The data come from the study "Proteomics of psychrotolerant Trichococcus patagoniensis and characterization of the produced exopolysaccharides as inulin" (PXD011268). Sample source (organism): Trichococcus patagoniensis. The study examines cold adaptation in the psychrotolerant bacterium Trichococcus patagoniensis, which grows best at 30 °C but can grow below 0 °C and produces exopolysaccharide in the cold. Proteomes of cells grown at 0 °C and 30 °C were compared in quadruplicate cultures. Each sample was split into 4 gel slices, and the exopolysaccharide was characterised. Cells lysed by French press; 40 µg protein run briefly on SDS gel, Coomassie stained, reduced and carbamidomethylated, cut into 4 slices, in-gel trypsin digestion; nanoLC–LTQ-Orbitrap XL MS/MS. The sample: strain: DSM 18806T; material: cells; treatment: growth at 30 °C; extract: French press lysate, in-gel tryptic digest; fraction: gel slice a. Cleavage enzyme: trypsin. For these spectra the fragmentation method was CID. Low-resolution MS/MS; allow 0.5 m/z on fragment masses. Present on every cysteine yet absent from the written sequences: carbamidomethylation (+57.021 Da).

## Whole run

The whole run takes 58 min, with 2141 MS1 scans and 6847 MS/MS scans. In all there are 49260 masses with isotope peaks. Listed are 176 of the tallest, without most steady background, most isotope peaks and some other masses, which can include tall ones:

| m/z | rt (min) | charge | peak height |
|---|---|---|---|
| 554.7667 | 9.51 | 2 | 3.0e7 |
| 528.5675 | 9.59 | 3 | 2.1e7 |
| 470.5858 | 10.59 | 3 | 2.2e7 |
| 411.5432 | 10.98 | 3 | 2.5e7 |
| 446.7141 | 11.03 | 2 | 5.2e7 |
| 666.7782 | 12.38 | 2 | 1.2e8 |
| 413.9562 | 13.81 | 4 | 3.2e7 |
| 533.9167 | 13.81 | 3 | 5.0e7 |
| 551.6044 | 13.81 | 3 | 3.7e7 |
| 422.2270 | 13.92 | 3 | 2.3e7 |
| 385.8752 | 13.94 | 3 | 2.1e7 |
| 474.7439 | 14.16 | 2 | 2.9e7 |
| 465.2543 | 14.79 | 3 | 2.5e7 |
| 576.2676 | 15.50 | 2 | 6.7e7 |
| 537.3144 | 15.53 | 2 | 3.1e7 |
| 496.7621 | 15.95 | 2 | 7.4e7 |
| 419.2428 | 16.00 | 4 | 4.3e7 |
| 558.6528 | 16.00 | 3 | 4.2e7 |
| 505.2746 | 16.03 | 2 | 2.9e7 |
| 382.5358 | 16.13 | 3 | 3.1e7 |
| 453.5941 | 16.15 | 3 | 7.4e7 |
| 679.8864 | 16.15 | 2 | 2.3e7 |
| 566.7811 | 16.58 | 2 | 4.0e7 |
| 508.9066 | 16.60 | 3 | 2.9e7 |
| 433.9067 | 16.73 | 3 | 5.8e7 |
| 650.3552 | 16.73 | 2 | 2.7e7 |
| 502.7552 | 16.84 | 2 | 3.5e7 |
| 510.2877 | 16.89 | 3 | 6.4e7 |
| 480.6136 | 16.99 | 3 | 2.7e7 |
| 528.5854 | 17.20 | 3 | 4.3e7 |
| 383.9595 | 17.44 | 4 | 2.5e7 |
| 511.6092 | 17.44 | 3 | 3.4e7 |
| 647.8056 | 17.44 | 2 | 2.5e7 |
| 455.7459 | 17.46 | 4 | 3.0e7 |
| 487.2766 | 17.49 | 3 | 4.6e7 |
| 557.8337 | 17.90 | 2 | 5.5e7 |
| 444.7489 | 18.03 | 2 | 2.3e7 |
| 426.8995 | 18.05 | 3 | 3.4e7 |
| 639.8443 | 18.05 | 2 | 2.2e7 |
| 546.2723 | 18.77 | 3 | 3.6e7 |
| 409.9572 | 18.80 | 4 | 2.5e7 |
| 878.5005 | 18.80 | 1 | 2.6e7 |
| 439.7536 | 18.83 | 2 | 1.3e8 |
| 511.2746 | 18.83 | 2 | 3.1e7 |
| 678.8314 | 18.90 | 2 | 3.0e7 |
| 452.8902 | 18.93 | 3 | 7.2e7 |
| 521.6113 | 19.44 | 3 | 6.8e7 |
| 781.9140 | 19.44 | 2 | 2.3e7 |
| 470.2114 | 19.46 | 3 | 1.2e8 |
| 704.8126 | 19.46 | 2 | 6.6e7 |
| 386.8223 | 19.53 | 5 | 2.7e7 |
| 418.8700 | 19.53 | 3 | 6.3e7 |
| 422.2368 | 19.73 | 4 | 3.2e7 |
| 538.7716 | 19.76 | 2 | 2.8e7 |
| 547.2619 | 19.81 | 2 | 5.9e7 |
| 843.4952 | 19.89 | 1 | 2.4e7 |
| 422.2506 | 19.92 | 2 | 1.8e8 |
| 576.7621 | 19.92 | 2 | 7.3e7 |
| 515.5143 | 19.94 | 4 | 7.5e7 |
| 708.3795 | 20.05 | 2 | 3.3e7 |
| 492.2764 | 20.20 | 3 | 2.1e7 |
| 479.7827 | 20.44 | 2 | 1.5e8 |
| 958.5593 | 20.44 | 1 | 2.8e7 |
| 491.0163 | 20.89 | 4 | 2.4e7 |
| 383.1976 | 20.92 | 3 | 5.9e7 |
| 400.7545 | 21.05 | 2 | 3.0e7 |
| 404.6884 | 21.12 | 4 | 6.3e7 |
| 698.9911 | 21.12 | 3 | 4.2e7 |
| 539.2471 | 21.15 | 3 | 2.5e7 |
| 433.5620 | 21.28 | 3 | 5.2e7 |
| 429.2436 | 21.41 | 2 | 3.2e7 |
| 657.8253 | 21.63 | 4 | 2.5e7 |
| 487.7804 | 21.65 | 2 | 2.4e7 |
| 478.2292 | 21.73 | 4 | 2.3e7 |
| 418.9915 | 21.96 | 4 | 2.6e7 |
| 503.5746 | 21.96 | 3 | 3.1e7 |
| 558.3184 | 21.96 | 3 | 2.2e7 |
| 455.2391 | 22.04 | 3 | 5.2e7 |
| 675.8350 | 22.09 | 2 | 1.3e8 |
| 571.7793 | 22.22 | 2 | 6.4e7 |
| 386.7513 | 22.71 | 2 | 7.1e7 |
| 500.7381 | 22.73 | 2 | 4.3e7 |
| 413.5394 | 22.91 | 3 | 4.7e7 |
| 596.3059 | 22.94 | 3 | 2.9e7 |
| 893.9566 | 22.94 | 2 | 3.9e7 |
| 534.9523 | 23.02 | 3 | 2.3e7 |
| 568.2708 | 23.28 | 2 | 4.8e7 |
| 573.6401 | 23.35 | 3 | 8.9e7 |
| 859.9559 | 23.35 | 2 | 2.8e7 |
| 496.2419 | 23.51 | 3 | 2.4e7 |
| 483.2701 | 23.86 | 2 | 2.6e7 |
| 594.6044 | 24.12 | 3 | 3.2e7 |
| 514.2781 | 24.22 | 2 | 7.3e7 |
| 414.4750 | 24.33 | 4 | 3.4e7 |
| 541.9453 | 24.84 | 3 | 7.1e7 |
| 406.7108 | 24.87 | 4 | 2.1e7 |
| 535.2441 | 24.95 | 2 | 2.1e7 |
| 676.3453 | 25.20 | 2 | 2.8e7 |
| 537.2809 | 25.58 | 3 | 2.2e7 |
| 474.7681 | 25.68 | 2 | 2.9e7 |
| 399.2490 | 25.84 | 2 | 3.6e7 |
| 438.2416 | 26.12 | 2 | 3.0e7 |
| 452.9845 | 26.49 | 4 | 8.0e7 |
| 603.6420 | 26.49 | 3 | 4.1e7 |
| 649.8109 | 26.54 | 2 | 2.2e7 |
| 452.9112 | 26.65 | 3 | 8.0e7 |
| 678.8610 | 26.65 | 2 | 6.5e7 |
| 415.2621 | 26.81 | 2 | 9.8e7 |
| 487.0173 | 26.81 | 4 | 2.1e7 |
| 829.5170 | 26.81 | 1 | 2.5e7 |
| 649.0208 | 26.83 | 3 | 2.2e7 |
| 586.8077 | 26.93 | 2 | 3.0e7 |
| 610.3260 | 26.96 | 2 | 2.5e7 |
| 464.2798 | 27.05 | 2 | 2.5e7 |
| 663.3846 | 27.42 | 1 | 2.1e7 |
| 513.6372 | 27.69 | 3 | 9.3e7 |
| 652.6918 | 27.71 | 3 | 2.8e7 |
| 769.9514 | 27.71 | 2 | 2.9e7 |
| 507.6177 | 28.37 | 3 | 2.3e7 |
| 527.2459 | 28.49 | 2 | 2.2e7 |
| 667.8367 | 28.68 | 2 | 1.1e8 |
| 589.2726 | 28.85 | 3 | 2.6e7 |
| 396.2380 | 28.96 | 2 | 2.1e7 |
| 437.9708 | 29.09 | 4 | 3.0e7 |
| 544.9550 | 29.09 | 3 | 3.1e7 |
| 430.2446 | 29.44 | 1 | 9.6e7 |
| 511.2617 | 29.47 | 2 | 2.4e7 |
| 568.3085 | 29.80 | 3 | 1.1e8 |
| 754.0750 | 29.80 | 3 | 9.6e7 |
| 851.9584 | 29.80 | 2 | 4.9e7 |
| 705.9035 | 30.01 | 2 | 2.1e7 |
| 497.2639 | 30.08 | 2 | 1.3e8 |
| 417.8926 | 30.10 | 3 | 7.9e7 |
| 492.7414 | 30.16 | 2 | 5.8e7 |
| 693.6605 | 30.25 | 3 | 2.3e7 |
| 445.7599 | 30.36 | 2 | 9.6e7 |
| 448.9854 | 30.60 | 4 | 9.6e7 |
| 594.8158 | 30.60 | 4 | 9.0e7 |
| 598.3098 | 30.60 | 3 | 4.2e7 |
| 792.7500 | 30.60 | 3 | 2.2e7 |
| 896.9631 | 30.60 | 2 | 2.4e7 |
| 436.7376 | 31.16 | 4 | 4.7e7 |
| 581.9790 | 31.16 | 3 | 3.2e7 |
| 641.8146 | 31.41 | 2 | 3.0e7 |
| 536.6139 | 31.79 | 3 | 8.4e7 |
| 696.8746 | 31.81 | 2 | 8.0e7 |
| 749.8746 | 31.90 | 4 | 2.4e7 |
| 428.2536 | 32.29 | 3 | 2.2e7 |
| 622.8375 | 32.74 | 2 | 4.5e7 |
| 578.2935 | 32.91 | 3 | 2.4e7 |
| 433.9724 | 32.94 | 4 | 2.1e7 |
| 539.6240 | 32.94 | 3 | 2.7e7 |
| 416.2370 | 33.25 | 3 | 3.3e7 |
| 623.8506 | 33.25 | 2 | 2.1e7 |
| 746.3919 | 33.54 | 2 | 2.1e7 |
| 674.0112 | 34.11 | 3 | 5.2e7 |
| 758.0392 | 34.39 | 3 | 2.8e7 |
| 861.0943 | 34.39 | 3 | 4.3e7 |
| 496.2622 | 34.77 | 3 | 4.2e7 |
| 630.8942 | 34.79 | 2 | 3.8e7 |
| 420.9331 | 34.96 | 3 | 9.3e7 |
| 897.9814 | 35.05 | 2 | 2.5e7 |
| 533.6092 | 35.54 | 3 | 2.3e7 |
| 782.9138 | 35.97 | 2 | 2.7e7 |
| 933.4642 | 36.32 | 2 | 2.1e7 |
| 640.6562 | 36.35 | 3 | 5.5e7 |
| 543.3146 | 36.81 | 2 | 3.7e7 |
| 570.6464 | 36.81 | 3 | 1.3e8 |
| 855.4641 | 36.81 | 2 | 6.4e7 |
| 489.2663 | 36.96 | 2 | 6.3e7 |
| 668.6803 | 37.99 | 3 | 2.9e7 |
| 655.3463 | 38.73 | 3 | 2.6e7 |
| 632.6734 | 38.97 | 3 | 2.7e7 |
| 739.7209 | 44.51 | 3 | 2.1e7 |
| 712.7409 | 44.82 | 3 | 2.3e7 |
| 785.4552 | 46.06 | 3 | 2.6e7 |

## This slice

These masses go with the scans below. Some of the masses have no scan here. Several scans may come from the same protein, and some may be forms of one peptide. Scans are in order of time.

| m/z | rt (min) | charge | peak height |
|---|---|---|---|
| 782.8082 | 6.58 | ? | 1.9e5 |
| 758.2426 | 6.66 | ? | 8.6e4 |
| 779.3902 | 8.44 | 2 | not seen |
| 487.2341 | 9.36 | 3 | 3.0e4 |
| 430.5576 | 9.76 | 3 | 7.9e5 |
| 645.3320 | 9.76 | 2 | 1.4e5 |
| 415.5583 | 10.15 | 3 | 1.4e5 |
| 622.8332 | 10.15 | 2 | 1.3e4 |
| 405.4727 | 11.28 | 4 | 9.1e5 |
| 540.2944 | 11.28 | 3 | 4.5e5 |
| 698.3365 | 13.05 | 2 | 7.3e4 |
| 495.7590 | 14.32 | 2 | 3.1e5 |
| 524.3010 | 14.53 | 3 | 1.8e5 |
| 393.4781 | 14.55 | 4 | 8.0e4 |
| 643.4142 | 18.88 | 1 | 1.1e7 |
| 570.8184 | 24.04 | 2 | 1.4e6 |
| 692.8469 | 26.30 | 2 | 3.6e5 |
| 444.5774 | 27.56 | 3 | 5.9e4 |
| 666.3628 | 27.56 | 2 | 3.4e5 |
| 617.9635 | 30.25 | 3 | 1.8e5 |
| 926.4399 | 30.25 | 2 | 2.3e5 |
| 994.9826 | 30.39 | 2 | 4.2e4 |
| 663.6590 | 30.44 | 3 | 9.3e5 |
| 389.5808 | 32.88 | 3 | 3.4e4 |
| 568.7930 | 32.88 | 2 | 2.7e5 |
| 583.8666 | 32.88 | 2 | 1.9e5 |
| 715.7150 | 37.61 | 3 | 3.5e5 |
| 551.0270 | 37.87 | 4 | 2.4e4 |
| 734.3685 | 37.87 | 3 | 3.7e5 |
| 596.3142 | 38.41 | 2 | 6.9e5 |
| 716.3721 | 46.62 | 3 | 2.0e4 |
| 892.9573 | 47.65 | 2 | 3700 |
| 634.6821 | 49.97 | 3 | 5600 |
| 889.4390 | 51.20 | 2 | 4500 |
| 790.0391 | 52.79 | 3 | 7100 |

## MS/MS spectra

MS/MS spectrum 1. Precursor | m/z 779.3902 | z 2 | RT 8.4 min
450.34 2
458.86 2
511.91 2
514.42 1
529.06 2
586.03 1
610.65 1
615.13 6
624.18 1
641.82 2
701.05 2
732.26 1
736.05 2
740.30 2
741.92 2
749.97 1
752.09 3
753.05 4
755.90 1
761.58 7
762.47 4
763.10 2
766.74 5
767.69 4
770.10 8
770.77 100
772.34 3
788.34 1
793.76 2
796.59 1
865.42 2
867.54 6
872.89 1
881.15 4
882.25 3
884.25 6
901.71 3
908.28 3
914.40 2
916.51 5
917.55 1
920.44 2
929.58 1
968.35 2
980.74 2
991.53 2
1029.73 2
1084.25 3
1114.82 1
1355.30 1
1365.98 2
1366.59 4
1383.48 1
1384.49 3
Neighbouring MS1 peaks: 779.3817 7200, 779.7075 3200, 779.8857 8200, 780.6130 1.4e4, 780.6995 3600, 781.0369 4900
Top hit: QAEEAIKQNQQDR (highly likely)
Marked peaks: 770.77: p-18^2+; 916.51: y7; 917.55: y7 iso1; 1366.59: b12-17

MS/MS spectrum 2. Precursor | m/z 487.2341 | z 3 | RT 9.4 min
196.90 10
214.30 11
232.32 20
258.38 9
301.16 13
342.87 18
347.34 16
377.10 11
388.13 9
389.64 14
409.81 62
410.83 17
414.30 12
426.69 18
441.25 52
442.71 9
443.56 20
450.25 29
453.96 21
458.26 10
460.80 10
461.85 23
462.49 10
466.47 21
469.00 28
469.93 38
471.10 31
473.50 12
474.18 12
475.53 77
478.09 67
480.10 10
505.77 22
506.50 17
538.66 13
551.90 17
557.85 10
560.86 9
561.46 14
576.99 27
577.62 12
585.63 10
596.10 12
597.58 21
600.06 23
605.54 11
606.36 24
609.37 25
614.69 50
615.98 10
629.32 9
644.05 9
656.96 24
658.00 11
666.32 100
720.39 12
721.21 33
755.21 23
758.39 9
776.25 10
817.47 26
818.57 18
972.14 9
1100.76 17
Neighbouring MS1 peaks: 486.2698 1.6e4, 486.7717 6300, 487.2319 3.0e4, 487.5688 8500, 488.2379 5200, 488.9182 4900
Top hit: KNDAYYKTEDGR (almost certain)
Marked peaks: 551.90: y9^2+; 576.99: y5; 609.37: y10^2+; 614.69: b10^2+; 666.32: y11^2+; 755.21: b6

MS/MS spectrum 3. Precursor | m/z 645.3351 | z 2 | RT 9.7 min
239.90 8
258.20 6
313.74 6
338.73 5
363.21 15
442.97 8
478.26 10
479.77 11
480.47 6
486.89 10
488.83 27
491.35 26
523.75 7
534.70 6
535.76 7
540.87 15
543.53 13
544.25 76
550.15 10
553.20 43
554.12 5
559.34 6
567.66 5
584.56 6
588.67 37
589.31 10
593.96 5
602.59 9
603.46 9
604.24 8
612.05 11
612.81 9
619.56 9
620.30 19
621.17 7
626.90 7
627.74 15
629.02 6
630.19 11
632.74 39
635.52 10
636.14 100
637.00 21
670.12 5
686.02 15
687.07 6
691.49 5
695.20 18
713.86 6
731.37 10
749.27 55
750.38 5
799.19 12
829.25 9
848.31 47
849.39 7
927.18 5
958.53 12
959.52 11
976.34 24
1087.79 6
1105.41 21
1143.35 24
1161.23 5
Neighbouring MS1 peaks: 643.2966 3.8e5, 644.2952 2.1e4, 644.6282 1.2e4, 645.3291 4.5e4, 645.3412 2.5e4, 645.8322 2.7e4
Top hit: LAEQVEEKSEK (almost certain)
Marked peaks: 363.21: y3; 488.83: y8^2+; 491.35: y4; 544.25: y9-18^2+; 553.20: y9^2+; 588.67: y10^2+; 620.30: y5; 621.17: y5 iso1; 636.14: p-18^2+; 670.12: b6; 749.27: y6; 750.38: y6 iso1; 799.19: b7; 848.31: y7; 849.39: y7 iso1; 927.18: b8; 976.34: y8; 1105.41: y9; 1143.35: b10

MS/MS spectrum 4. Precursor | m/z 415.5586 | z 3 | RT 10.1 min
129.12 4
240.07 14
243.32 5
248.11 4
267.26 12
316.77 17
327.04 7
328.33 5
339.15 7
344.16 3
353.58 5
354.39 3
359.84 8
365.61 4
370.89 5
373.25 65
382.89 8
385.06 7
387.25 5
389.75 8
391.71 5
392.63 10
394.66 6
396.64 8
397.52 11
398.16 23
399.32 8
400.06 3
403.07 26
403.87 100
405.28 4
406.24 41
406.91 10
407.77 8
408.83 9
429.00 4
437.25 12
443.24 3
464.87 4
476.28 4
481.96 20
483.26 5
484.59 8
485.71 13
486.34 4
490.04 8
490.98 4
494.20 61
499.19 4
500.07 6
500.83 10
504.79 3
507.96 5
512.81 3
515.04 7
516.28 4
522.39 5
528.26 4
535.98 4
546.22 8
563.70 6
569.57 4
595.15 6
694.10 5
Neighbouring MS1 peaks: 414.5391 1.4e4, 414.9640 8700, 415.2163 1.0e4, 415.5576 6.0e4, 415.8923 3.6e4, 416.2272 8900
Top hit: EQNQIVRETK (almost certain)
Marked peaks: 240.07: b2-18; 248.11: y2; 267.26: y4^2+; 316.77: y5^2+; 344.16: a3; 373.25: y6^2+; 437.25: y7^2+; 494.20: y8^2+; 500.07: b4

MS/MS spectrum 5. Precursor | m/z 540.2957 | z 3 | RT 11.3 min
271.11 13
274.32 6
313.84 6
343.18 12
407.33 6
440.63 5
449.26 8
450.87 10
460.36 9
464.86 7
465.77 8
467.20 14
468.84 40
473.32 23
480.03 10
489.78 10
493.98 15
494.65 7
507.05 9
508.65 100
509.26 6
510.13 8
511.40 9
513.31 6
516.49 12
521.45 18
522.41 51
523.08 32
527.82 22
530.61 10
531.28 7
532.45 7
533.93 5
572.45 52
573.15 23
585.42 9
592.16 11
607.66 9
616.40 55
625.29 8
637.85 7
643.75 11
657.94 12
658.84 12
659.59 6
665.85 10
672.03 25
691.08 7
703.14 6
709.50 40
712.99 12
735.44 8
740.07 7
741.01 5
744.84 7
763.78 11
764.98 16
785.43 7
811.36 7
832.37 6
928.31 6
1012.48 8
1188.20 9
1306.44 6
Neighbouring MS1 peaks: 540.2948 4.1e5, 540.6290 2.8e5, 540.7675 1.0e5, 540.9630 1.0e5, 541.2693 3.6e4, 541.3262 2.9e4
Top hit: SNSVSTDKKPSIVEK (almost certain)
Marked peaks: 271.11: b3-18; 464.86: y8^2+; 473.32: y13^3+; 511.40: y14^3+; 513.31: y9-18^2+; 522.41: y9^2+; 523.08: b10^2+; 572.45: y10^2+; 616.40: y11^2+; 665.85: y12^2+; 709.50: y13^2+

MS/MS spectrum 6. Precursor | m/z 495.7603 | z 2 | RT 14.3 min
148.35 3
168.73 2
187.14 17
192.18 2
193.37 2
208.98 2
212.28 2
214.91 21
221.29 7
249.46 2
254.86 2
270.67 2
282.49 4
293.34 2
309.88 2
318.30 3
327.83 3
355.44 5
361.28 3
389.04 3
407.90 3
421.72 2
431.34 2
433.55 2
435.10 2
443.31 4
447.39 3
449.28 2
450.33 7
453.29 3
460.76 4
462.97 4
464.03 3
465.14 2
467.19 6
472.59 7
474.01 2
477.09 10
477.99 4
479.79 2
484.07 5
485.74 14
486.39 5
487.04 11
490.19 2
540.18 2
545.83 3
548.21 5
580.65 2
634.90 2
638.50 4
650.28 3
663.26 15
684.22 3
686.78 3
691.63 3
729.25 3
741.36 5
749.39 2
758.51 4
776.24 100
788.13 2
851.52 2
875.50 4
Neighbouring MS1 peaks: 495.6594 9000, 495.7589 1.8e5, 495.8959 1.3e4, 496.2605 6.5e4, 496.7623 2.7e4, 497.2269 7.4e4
Top hit: TIIDGSGAEK (highly likely)
Marked peaks: 187.14: a2; 214.91: b2; 443.31: b4; 487.04: p-18^2+; 548.21: y6; 663.26: y7; 776.24: y8

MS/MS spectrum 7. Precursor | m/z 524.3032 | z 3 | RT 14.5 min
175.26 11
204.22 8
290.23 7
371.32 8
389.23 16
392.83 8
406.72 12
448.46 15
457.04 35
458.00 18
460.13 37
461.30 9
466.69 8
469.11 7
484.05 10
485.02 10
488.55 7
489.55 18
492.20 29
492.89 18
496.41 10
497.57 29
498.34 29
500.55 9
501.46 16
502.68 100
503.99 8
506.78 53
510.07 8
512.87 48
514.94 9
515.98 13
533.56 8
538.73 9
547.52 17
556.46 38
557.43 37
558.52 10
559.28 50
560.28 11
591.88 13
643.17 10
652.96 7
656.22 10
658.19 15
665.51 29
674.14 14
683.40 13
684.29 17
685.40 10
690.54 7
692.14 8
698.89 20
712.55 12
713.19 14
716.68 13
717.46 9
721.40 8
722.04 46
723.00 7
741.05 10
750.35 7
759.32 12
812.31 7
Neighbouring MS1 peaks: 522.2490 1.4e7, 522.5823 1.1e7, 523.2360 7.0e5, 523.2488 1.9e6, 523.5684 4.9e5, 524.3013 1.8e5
Top hit: KLDKQQATVVAVDR (almost certain)
Marked peaks: 290.23: y2; 389.23: y3; 406.72: b7^2+ or y8-18^2+; 457.04: b8^2+; 460.13: y4; 461.30: y4 iso1; 506.78: b9^2+; 556.46: b10^2+; 559.28: y5; 560.28: y5 iso1; 591.88: b11^2+; 658.19: y6; 665.51: y12^2+; 698.89: b13^2+; 722.04: y13^2+; 759.32: y7; 812.31: b7

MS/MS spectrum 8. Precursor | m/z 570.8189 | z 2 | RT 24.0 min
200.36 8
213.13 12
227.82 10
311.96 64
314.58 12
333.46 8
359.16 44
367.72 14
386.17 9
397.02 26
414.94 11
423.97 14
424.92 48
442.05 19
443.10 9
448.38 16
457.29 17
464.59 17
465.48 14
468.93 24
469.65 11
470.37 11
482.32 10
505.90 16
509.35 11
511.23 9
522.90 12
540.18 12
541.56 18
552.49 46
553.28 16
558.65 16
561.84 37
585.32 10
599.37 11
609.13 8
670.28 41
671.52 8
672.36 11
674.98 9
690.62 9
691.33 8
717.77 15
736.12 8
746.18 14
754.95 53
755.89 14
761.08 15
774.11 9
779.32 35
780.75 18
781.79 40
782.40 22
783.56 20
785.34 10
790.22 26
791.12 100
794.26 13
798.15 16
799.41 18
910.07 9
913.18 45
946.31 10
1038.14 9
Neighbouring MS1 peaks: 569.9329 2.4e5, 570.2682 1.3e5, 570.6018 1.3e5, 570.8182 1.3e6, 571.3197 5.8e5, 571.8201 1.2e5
Top hit: NIQLAPEVEK (highly likely)
Marked peaks: 457.29: y8^2+; 540.18: b5; 561.84: p-18^2+; 672.36: y6; 785.34: y7; 913.18: y8

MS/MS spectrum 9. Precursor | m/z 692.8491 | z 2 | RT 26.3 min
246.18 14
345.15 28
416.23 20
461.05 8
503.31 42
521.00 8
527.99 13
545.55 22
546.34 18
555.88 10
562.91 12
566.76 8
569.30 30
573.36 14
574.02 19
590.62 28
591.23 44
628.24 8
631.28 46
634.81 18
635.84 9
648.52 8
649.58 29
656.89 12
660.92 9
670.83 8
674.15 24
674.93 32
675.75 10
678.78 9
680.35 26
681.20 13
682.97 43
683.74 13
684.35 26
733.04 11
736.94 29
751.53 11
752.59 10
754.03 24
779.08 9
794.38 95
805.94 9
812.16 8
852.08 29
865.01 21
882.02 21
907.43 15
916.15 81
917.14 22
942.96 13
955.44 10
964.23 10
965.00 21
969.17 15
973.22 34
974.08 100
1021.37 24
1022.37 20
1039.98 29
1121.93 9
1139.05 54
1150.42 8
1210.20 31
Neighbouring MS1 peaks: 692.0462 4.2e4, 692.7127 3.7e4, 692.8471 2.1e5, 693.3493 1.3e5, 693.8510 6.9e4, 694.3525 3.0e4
Top hit: AYENLYQSAVAR (almost certain)
Marked peaks: 246.18: y2; 345.15: y3; 416.23: y4; 461.05: b4-17; 503.31: y5; 574.02: b5-17; 591.23: b5; 631.28: y6; 754.03: b6; 794.38: y7; 907.43: y8; 969.17: b8; 1021.37: y9; 1150.42: y10

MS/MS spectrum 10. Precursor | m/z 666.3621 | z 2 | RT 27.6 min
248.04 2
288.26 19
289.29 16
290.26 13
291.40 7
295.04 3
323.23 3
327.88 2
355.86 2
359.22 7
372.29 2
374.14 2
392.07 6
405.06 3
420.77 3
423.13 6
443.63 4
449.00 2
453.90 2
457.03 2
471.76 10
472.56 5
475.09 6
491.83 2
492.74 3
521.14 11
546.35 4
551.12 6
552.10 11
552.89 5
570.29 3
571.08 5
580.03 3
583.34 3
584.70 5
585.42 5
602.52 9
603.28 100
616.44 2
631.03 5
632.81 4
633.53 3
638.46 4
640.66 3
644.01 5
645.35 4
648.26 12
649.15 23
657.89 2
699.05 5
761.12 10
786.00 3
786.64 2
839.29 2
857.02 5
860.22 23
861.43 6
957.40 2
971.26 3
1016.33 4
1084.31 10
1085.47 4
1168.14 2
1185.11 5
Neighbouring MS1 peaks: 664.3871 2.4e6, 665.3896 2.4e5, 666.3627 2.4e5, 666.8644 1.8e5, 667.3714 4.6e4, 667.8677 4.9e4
Top hit: DISGVVQSANLTK (almost certain)
Marked peaks: 248.04: y2; 453.90: b5-18; 457.03: y4-18; 475.09: y4; 552.10: y11^2+; 571.08: b6; 699.05: b7; 761.12: y7; 839.29: b9-18; 860.22: y8; 971.26: b10; 1016.33: y10; 1084.31: b11; 1085.47: b11 iso1

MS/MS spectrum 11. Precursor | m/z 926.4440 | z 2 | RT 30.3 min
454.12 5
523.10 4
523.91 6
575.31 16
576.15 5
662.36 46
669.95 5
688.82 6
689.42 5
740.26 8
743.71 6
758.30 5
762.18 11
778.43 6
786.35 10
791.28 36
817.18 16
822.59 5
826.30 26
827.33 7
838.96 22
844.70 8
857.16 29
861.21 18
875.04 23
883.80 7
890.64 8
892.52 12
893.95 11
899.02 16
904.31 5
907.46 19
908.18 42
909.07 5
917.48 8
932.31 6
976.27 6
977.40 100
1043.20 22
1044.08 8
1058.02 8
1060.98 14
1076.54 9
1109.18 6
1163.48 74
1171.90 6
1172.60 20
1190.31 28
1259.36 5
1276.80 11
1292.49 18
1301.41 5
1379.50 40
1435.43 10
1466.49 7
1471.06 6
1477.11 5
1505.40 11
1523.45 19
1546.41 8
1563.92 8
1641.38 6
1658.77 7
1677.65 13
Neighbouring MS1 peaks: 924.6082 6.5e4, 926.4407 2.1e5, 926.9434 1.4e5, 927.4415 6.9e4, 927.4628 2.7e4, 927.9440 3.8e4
Top hit: ISQGSSESVWESSAELR (almost certain)
Marked peaks: 575.31: y5; 576.15: y5 iso1; 662.36: y6; 758.30: b8-18; 762.18: y14^2+; 791.28: y7; 826.30: y15^2+; 917.48: p-18^2+; 977.40: y8; 1076.54: y9; 1163.48: y10; 1190.31: b11; 1259.36: b12-18; 1292.49: y11; 1379.50: y12; 1435.43: b14; 1466.49: y13; 1523.45: y14; 1677.65: b16

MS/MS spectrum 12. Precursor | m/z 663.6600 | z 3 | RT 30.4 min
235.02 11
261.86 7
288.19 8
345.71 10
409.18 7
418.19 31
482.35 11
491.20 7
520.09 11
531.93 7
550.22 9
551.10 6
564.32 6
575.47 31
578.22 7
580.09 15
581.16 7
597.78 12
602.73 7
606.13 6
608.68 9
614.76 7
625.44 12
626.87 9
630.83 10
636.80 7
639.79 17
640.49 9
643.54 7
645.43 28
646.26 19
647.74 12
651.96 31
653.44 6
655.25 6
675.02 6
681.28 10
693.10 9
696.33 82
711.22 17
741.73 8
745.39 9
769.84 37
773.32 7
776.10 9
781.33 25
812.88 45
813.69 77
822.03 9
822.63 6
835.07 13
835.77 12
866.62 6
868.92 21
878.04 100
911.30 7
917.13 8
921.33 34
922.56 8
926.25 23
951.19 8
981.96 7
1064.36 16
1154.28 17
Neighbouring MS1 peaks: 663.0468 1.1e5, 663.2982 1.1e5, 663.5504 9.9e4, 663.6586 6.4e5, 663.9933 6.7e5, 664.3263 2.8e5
Top hit: FSESFIEGEKPEGTYIR (almost certain)
Marked peaks: 235.02: b2; 418.19: y7^2+; 482.35: y8^2+; 575.47: y10^2+; 580.09: b5-18; 581.16: b5-18 iso1; 630.83: y11-18^2+; 639.79: y11^2+; 693.10: b6-18; 696.33: y12^2+; 711.22: b6; 769.84: y13^2+ or b14^2+; 813.69: y14^2+; 822.03: b7-18; 835.07: y7; 868.92: y15-18^2+; 878.04: y15^2+; 921.33: y16^2+; 1154.28: b10

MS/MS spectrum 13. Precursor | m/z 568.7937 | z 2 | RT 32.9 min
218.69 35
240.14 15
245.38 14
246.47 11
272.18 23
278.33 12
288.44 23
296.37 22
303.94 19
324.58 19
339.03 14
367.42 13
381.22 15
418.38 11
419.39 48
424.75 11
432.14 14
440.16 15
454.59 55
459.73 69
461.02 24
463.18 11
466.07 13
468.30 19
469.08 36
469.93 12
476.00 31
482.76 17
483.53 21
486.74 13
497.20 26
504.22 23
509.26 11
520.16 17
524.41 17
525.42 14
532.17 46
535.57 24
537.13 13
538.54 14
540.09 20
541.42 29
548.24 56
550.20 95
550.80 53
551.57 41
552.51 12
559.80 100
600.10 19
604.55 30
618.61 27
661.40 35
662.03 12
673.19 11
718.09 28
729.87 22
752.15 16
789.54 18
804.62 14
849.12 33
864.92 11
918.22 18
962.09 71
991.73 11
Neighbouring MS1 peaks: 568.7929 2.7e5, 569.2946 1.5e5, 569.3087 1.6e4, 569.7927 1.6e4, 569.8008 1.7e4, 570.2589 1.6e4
Top hit: AFEQELMIR (almost certain)
Marked peaks: 218.69: b2; 459.73: y7^2+; 476.00: b4; 532.17: y4; 559.80: p-18^2+; 661.40: y5; 718.09: b6; 849.12: b7; 918.22: y7; 962.09: b8

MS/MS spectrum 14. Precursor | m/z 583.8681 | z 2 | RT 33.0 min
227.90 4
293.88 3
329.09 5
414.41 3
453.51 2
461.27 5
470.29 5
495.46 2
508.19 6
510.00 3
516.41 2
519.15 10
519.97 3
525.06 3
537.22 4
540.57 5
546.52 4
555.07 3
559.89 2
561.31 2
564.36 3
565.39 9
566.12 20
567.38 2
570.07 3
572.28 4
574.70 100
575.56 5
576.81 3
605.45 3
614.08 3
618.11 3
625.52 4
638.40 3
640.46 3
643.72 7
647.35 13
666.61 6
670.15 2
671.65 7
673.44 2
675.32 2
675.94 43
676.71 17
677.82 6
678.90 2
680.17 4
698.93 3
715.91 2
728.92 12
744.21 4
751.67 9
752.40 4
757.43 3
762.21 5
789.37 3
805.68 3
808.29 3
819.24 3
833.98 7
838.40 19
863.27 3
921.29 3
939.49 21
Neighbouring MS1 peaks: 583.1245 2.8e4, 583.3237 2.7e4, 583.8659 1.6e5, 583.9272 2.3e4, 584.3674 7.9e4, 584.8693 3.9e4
Top hit: VQTPVVAIIAR (highly likely)
Marked peaks: 329.09: b3; 508.19: b5-17; 574.70: p-18^2+; 808.29: b8; 838.40: y8; 939.49: y9

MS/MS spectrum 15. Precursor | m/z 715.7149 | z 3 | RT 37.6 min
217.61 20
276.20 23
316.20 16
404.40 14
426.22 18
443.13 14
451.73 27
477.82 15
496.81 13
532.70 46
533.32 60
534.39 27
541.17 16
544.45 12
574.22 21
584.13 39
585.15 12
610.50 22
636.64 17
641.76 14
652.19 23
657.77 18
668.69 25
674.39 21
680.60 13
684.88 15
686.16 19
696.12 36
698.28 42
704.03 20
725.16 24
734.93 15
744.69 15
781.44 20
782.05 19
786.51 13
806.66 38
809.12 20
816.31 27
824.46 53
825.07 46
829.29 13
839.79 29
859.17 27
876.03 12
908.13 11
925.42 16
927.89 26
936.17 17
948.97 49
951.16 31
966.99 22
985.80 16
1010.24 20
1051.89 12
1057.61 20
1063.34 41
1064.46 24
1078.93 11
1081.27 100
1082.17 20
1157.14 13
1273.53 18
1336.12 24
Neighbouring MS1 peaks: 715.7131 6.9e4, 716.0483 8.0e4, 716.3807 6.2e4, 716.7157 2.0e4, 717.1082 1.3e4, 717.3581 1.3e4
Top hit: ALAQLSPTLDAPSAIYEQTR (almost certain)
Marked peaks: 276.20: y2; 496.81: b10-18^2+; 532.70: y9^2+ or b11-18^2+; 533.32: y4; 534.39: y4 iso1; 541.17: b11^2+; 584.13: b6; 585.15: b6 iso1; 668.69: b14^2+; 696.12: y5; 725.16: b15^2+; 781.44: y14^2+; 806.66: b16^2+; 809.12: y6; 824.46: y15^2+; 985.80: b19^2+; 1010.24: b10; 1081.27: b11; 1082.17: b11 iso1

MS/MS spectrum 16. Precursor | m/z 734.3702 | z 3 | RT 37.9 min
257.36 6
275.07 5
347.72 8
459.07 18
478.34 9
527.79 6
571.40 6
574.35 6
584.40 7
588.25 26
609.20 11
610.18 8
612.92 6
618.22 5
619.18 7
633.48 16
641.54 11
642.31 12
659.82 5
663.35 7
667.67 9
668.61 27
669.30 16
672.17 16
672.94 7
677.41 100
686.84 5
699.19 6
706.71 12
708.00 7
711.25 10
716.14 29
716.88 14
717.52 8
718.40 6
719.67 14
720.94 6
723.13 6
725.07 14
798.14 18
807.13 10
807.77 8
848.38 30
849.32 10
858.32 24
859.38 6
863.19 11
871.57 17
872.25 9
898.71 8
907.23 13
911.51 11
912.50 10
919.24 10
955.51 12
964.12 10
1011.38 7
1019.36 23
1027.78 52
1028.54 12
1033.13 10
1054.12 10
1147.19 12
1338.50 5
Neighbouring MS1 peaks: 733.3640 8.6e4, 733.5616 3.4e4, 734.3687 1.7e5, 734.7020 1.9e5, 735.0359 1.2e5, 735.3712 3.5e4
Top hit: KQNQDDEPVNNALFEALQK (almost certain)
Marked peaks: 275.07: y2; 459.07: y4; 478.34: b8^2+; 527.79: b9^2+; 574.35: y10^2+; 588.25: y5; 641.54: b11^2+; 663.35: y12-18^2+; 672.17: y12^2+; 677.41: b12^2+; 711.25: b6-18; 807.13: b14^2+; 848.38: y7; 849.32: y7 iso1; 858.32: b7; 859.38: b7 iso1; 872.25: b15^2+; 919.24: y8; 964.12: b17^2+ or y17-18^2+; 1027.78: b18^2+

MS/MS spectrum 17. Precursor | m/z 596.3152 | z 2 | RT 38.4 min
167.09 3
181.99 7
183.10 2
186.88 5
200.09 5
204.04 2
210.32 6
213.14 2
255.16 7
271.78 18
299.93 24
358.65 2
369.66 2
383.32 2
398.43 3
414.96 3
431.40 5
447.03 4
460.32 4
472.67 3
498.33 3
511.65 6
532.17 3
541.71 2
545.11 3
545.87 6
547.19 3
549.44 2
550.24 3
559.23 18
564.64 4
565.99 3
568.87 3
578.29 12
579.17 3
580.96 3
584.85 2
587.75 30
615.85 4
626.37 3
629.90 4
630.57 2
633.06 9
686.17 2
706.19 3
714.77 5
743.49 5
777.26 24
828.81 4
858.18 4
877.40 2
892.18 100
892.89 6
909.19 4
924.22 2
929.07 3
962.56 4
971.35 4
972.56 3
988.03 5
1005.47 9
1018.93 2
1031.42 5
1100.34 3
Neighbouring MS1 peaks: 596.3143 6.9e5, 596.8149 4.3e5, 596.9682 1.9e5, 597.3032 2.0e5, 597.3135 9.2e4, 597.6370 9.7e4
Top hit: WIDFAQNIGK (almost certain)
Marked peaks: 186.88: y2-17; 204.04: y2; 271.78: a2 or y5-17^2+; 299.93: b2; 414.96: b3; 559.23: y5; 633.06: b5; 777.26: y7; 858.18: b7-17; 892.18: y8; 971.35: b8-17; 1005.47: y9

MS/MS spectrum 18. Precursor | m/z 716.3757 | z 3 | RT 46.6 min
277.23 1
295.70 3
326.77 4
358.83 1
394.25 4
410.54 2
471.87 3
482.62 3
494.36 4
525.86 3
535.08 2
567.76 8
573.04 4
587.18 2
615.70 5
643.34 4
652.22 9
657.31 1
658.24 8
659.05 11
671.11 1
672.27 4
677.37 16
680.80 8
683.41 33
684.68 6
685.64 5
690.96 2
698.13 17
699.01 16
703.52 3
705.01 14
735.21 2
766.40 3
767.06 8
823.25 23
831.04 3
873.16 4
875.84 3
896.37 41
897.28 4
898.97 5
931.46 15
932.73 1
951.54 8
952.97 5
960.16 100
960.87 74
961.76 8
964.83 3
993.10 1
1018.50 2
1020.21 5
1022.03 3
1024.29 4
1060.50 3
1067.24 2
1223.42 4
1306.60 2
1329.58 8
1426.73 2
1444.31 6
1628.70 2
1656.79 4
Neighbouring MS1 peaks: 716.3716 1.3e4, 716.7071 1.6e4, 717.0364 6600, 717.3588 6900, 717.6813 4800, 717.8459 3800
Top hit: VQGAFISDEEVEHIVTFVK (almost certain)
Marked peaks: 494.36: y4; 677.37: y18-18^3+; 683.41: y18^3+; 703.52: b7; 766.40: y13^2+; 823.25: y14^2+; 896.37: y15^2+; 951.54: b17^2+ or y17-18^2+; 960.16: y17^2+; 1329.58: y11; 1426.73: y12-18

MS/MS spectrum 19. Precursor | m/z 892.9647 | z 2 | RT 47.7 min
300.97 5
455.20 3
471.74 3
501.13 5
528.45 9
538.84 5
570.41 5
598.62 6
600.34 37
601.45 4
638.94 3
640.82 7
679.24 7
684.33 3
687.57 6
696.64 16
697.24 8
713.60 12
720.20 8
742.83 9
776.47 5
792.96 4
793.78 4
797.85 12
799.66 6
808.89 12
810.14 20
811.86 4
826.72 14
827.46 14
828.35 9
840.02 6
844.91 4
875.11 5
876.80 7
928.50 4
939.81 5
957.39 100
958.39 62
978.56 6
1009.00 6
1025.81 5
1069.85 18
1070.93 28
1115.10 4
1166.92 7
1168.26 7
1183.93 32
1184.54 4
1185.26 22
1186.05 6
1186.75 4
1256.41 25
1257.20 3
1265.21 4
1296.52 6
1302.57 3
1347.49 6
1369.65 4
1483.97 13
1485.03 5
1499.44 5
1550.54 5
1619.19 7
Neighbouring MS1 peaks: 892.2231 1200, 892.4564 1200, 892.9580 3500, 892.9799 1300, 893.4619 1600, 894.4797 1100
Top hit: NWNLADLPM(+15.99)LPENLK with an M+1 precursor (almost certain)
Marked peaks: 528.45: b4; 600.34: y5; 601.45: y5 iso1; 696.64: y6-17 or b6-18; 697.24: b6-17; 713.60: y6; 742.83: y13^2+; 826.72: y14-18^2+; 827.46: b7; 828.35: b7 iso1; 957.39: y8; 958.39: y8 iso1; 1070.93: y9; 1184.54: b10; 1256.41: y11; 1369.65: y12; 1483.97: y13; 1485.03: y13 iso1

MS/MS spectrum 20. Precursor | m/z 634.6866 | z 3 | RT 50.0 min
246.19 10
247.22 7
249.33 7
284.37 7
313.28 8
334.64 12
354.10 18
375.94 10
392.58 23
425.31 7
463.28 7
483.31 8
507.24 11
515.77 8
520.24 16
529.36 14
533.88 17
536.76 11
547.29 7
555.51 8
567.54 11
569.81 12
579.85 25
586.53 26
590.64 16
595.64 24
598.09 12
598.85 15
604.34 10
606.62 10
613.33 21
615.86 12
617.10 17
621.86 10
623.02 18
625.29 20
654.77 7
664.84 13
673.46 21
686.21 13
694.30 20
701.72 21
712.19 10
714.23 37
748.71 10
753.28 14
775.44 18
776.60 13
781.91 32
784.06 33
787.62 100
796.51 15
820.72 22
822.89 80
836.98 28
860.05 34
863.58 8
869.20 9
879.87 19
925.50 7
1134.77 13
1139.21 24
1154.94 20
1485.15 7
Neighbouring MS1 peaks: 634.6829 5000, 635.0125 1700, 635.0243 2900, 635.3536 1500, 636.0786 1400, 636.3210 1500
Top hit: GSLAFYEALQKYGTLLK (highly likely)
Marked peaks: 615.86: y16^3+; 686.21: b12^2+; 694.30: y6; 714.23: y12^2+; 787.62: y13^2+; 822.89: y14^2+; 879.87: y15^2+; 1134.77: y10

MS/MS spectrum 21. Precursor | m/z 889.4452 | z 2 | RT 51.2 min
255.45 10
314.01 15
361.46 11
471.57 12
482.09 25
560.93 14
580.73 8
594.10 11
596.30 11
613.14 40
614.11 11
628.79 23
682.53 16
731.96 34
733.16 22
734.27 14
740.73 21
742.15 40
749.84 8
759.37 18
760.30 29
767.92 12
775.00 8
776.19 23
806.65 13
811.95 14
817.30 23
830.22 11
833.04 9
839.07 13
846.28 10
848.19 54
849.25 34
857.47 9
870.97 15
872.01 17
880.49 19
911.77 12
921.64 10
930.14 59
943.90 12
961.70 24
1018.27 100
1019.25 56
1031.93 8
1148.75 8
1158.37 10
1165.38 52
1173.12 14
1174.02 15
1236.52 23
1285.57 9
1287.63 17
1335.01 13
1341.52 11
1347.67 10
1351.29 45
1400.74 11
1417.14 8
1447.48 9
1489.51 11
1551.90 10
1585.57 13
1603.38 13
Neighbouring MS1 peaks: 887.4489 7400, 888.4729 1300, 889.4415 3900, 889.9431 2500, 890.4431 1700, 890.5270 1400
Top hit: LLSLDAFGLNEDEWR (almost certain)
Marked peaks: 314.01: b3; 613.14: b6; 614.11: b6 iso1; 742.15: b7-18; 760.30: b7; 776.19: y13^2+; 817.30: b8; 830.22: y6-18; 833.04: y14^2+; 848.19: y6; 849.25: y6 iso1; 880.49: p-18^2+; 930.14: b9; 1018.27: y8; 1019.25: y8 iso1; 1165.38: y9; 1236.52: y10; 1351.29: y11; 1447.48: y12-17; 1585.57: b14-18

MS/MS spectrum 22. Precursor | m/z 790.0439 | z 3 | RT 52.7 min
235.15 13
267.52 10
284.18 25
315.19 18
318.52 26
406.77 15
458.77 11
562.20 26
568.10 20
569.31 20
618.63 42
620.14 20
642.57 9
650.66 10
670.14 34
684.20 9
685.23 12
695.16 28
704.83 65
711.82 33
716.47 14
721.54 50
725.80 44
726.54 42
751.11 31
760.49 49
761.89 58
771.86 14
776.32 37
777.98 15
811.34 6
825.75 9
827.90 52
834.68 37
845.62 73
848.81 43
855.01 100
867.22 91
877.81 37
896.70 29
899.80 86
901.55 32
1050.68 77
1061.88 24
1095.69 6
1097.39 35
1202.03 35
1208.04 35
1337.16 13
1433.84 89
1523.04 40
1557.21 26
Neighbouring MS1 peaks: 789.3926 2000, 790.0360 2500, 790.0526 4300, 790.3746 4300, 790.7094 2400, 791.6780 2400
Top hit: AM(+15.99)EEAM(+15.99)TADILEDAFEPIIAR (highly likely)
Marked peaks: 458.77: y8^2+; 685.23: y12-18^2+ or y12-17^2+; 695.16: b6; 726.54: b13^2+; 751.11: y13^2+; 845.62: y7; 867.22: b8; 1061.88: b19^2+; 1095.69: b10; 1097.39: b20^2+

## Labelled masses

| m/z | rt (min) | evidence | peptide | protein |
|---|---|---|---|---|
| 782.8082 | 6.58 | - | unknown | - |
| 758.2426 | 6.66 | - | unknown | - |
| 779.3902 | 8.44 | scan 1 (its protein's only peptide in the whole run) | QAEEAIKQNQQDR | polC (rests on one peptide) |
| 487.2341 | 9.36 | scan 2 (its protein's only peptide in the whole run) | KNDAYYKTEDGR | SNF2 family DNA or RNA helicase (A0A2T5IKA2) (rests on one peptide) |
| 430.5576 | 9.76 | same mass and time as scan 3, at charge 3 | LAEQVEEKSEK | DNA helicase-2/ATP-dependent DNA helicase PcrA (A0A2T5IHK1) |
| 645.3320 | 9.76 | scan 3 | LAEQVEEKSEK | DNA helicase-2/ATP-dependent DNA helicase PcrA (A0A2T5IHK1) |
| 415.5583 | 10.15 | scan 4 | EQNQIVRETK | DNA helicase-2/ATP-dependent DNA helicase PcrA (A0A2T5IHK1) |
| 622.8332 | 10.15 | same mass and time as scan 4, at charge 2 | EQNQIVRETK | DNA helicase-2/ATP-dependent DNA helicase PcrA (A0A2T5IHK1) |
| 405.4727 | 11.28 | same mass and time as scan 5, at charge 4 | SNSVSTDKKPSIVEK | DNA translocase FtsK (A0A2T5ILK2) |
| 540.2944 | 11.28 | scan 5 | SNSVSTDKKPSIVEK | DNA translocase FtsK (A0A2T5ILK2) |
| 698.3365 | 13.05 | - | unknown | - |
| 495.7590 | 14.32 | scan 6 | TIIDGSGAEK | DNA translocase FtsK (A0A2T5ILK2) |
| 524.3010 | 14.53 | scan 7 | KLDKQQATVVAVDR | topB |
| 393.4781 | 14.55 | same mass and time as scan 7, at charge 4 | KLDKQQATVVAVDR | topB |
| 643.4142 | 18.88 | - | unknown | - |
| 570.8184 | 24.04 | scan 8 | NIQLAPEVEK | Oligopeptidase F (A0A2T5IHP8) |
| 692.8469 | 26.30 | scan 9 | AYENLYQSAVAR | topB |
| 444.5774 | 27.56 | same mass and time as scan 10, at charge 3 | DISGVVQSANLTK | DNA translocase FtsK (A0A2T5ILK2) |
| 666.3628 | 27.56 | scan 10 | DISGVVQSANLTK | DNA translocase FtsK (A0A2T5ILK2) |
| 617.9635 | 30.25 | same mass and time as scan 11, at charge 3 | ISQGSSESVWESSAELR | DNA helicase-2/ATP-dependent DNA helicase PcrA (A0A2T5IHK1) |
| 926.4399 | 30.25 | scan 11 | ISQGSSESVWESSAELR | DNA helicase-2/ATP-dependent DNA helicase PcrA (A0A2T5IHK1) |
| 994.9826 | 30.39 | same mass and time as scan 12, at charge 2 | FSESFIEGEKPEGTYIR | DNA helicase-2/ATP-dependent DNA helicase PcrA (A0A2T5IHK1) |
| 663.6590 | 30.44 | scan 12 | FSESFIEGEKPEGTYIR | DNA helicase-2/ATP-dependent DNA helicase PcrA (A0A2T5IHK1) |
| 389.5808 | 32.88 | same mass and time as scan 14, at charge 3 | VQTPVVAIIAR | topB |
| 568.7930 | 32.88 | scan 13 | AFEQELMIR | DNA helicase-2/ATP-dependent DNA helicase PcrA (A0A2T5IHK1) |
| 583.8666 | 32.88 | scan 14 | VQTPVVAIIAR | topB |
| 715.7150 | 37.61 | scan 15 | ALAQLSPTLDAPSAIYEQTR | Oligopeptidase F (A0A2T5IHP8) |
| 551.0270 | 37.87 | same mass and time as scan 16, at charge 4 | KQNQDDEPVNNALFEALQK | topB |
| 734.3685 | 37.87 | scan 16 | KQNQDDEPVNNALFEALQK | topB |
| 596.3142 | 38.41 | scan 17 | WIDFAQNIGK | Oligopeptidase F (A0A2T5IHP8) |
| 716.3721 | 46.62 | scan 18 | VQGAFISDEEVEHIVTFVK | DNA translocase FtsK (A0A2T5ILK2) |
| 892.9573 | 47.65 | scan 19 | NWNLADLPM(+15.99)LPENLK with an M+1 precursor | topB |
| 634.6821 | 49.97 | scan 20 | GSLAFYEALQKYGTLLK | DNA helicase-2/ATP-dependent DNA helicase PcrA (A0A2T5IHK1) |
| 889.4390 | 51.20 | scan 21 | LLSLDAFGLNEDEWR | DNA helicase-2/ATP-dependent DNA helicase PcrA (A0A2T5IHK1) |
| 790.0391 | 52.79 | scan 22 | AM(+15.99)EEAM(+15.99)TADILEDAFEPIIAR | DNA helicase-2/ATP-dependent DNA helicase PcrA (A0A2T5IHK1) |

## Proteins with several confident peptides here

- Scans 3, 4, 11, 12, 13, 20, 21 and 22: 8 peptides of DNA helicase-2/ATP-dependent DNA helicase PcrA (C8U37_11446, A0A2T5IHK1). These scans cover residues 26-36, 49-74, 209-218, 315-331, 418-438, 461-475 and 589-605 of its 747 residues.
- Scans 5, 6, 10 and 18: 4 peptides of DNA translocase FtsK (C8U37_10727, A0A2T5ILK2). These scans cover residues 230-244, 475-487, 675-684 and 704-722 of its 823 residues.
- Scans 7, 9, 14, 16 and 19: 5 peptides of DNA topoisomerase 3 (topB, A0A2T5ICN5). These scans cover residues 60-74, 152-163, 191-201, 251-264 and 708-726 of its 731 residues.
- Scans 8, 15 and 17: 3 peptides of Oligopeptidase F (C8U37_11454, A0A2T5IHP8). These scans cover residues 147-176 and 348-357 of its 602 residues.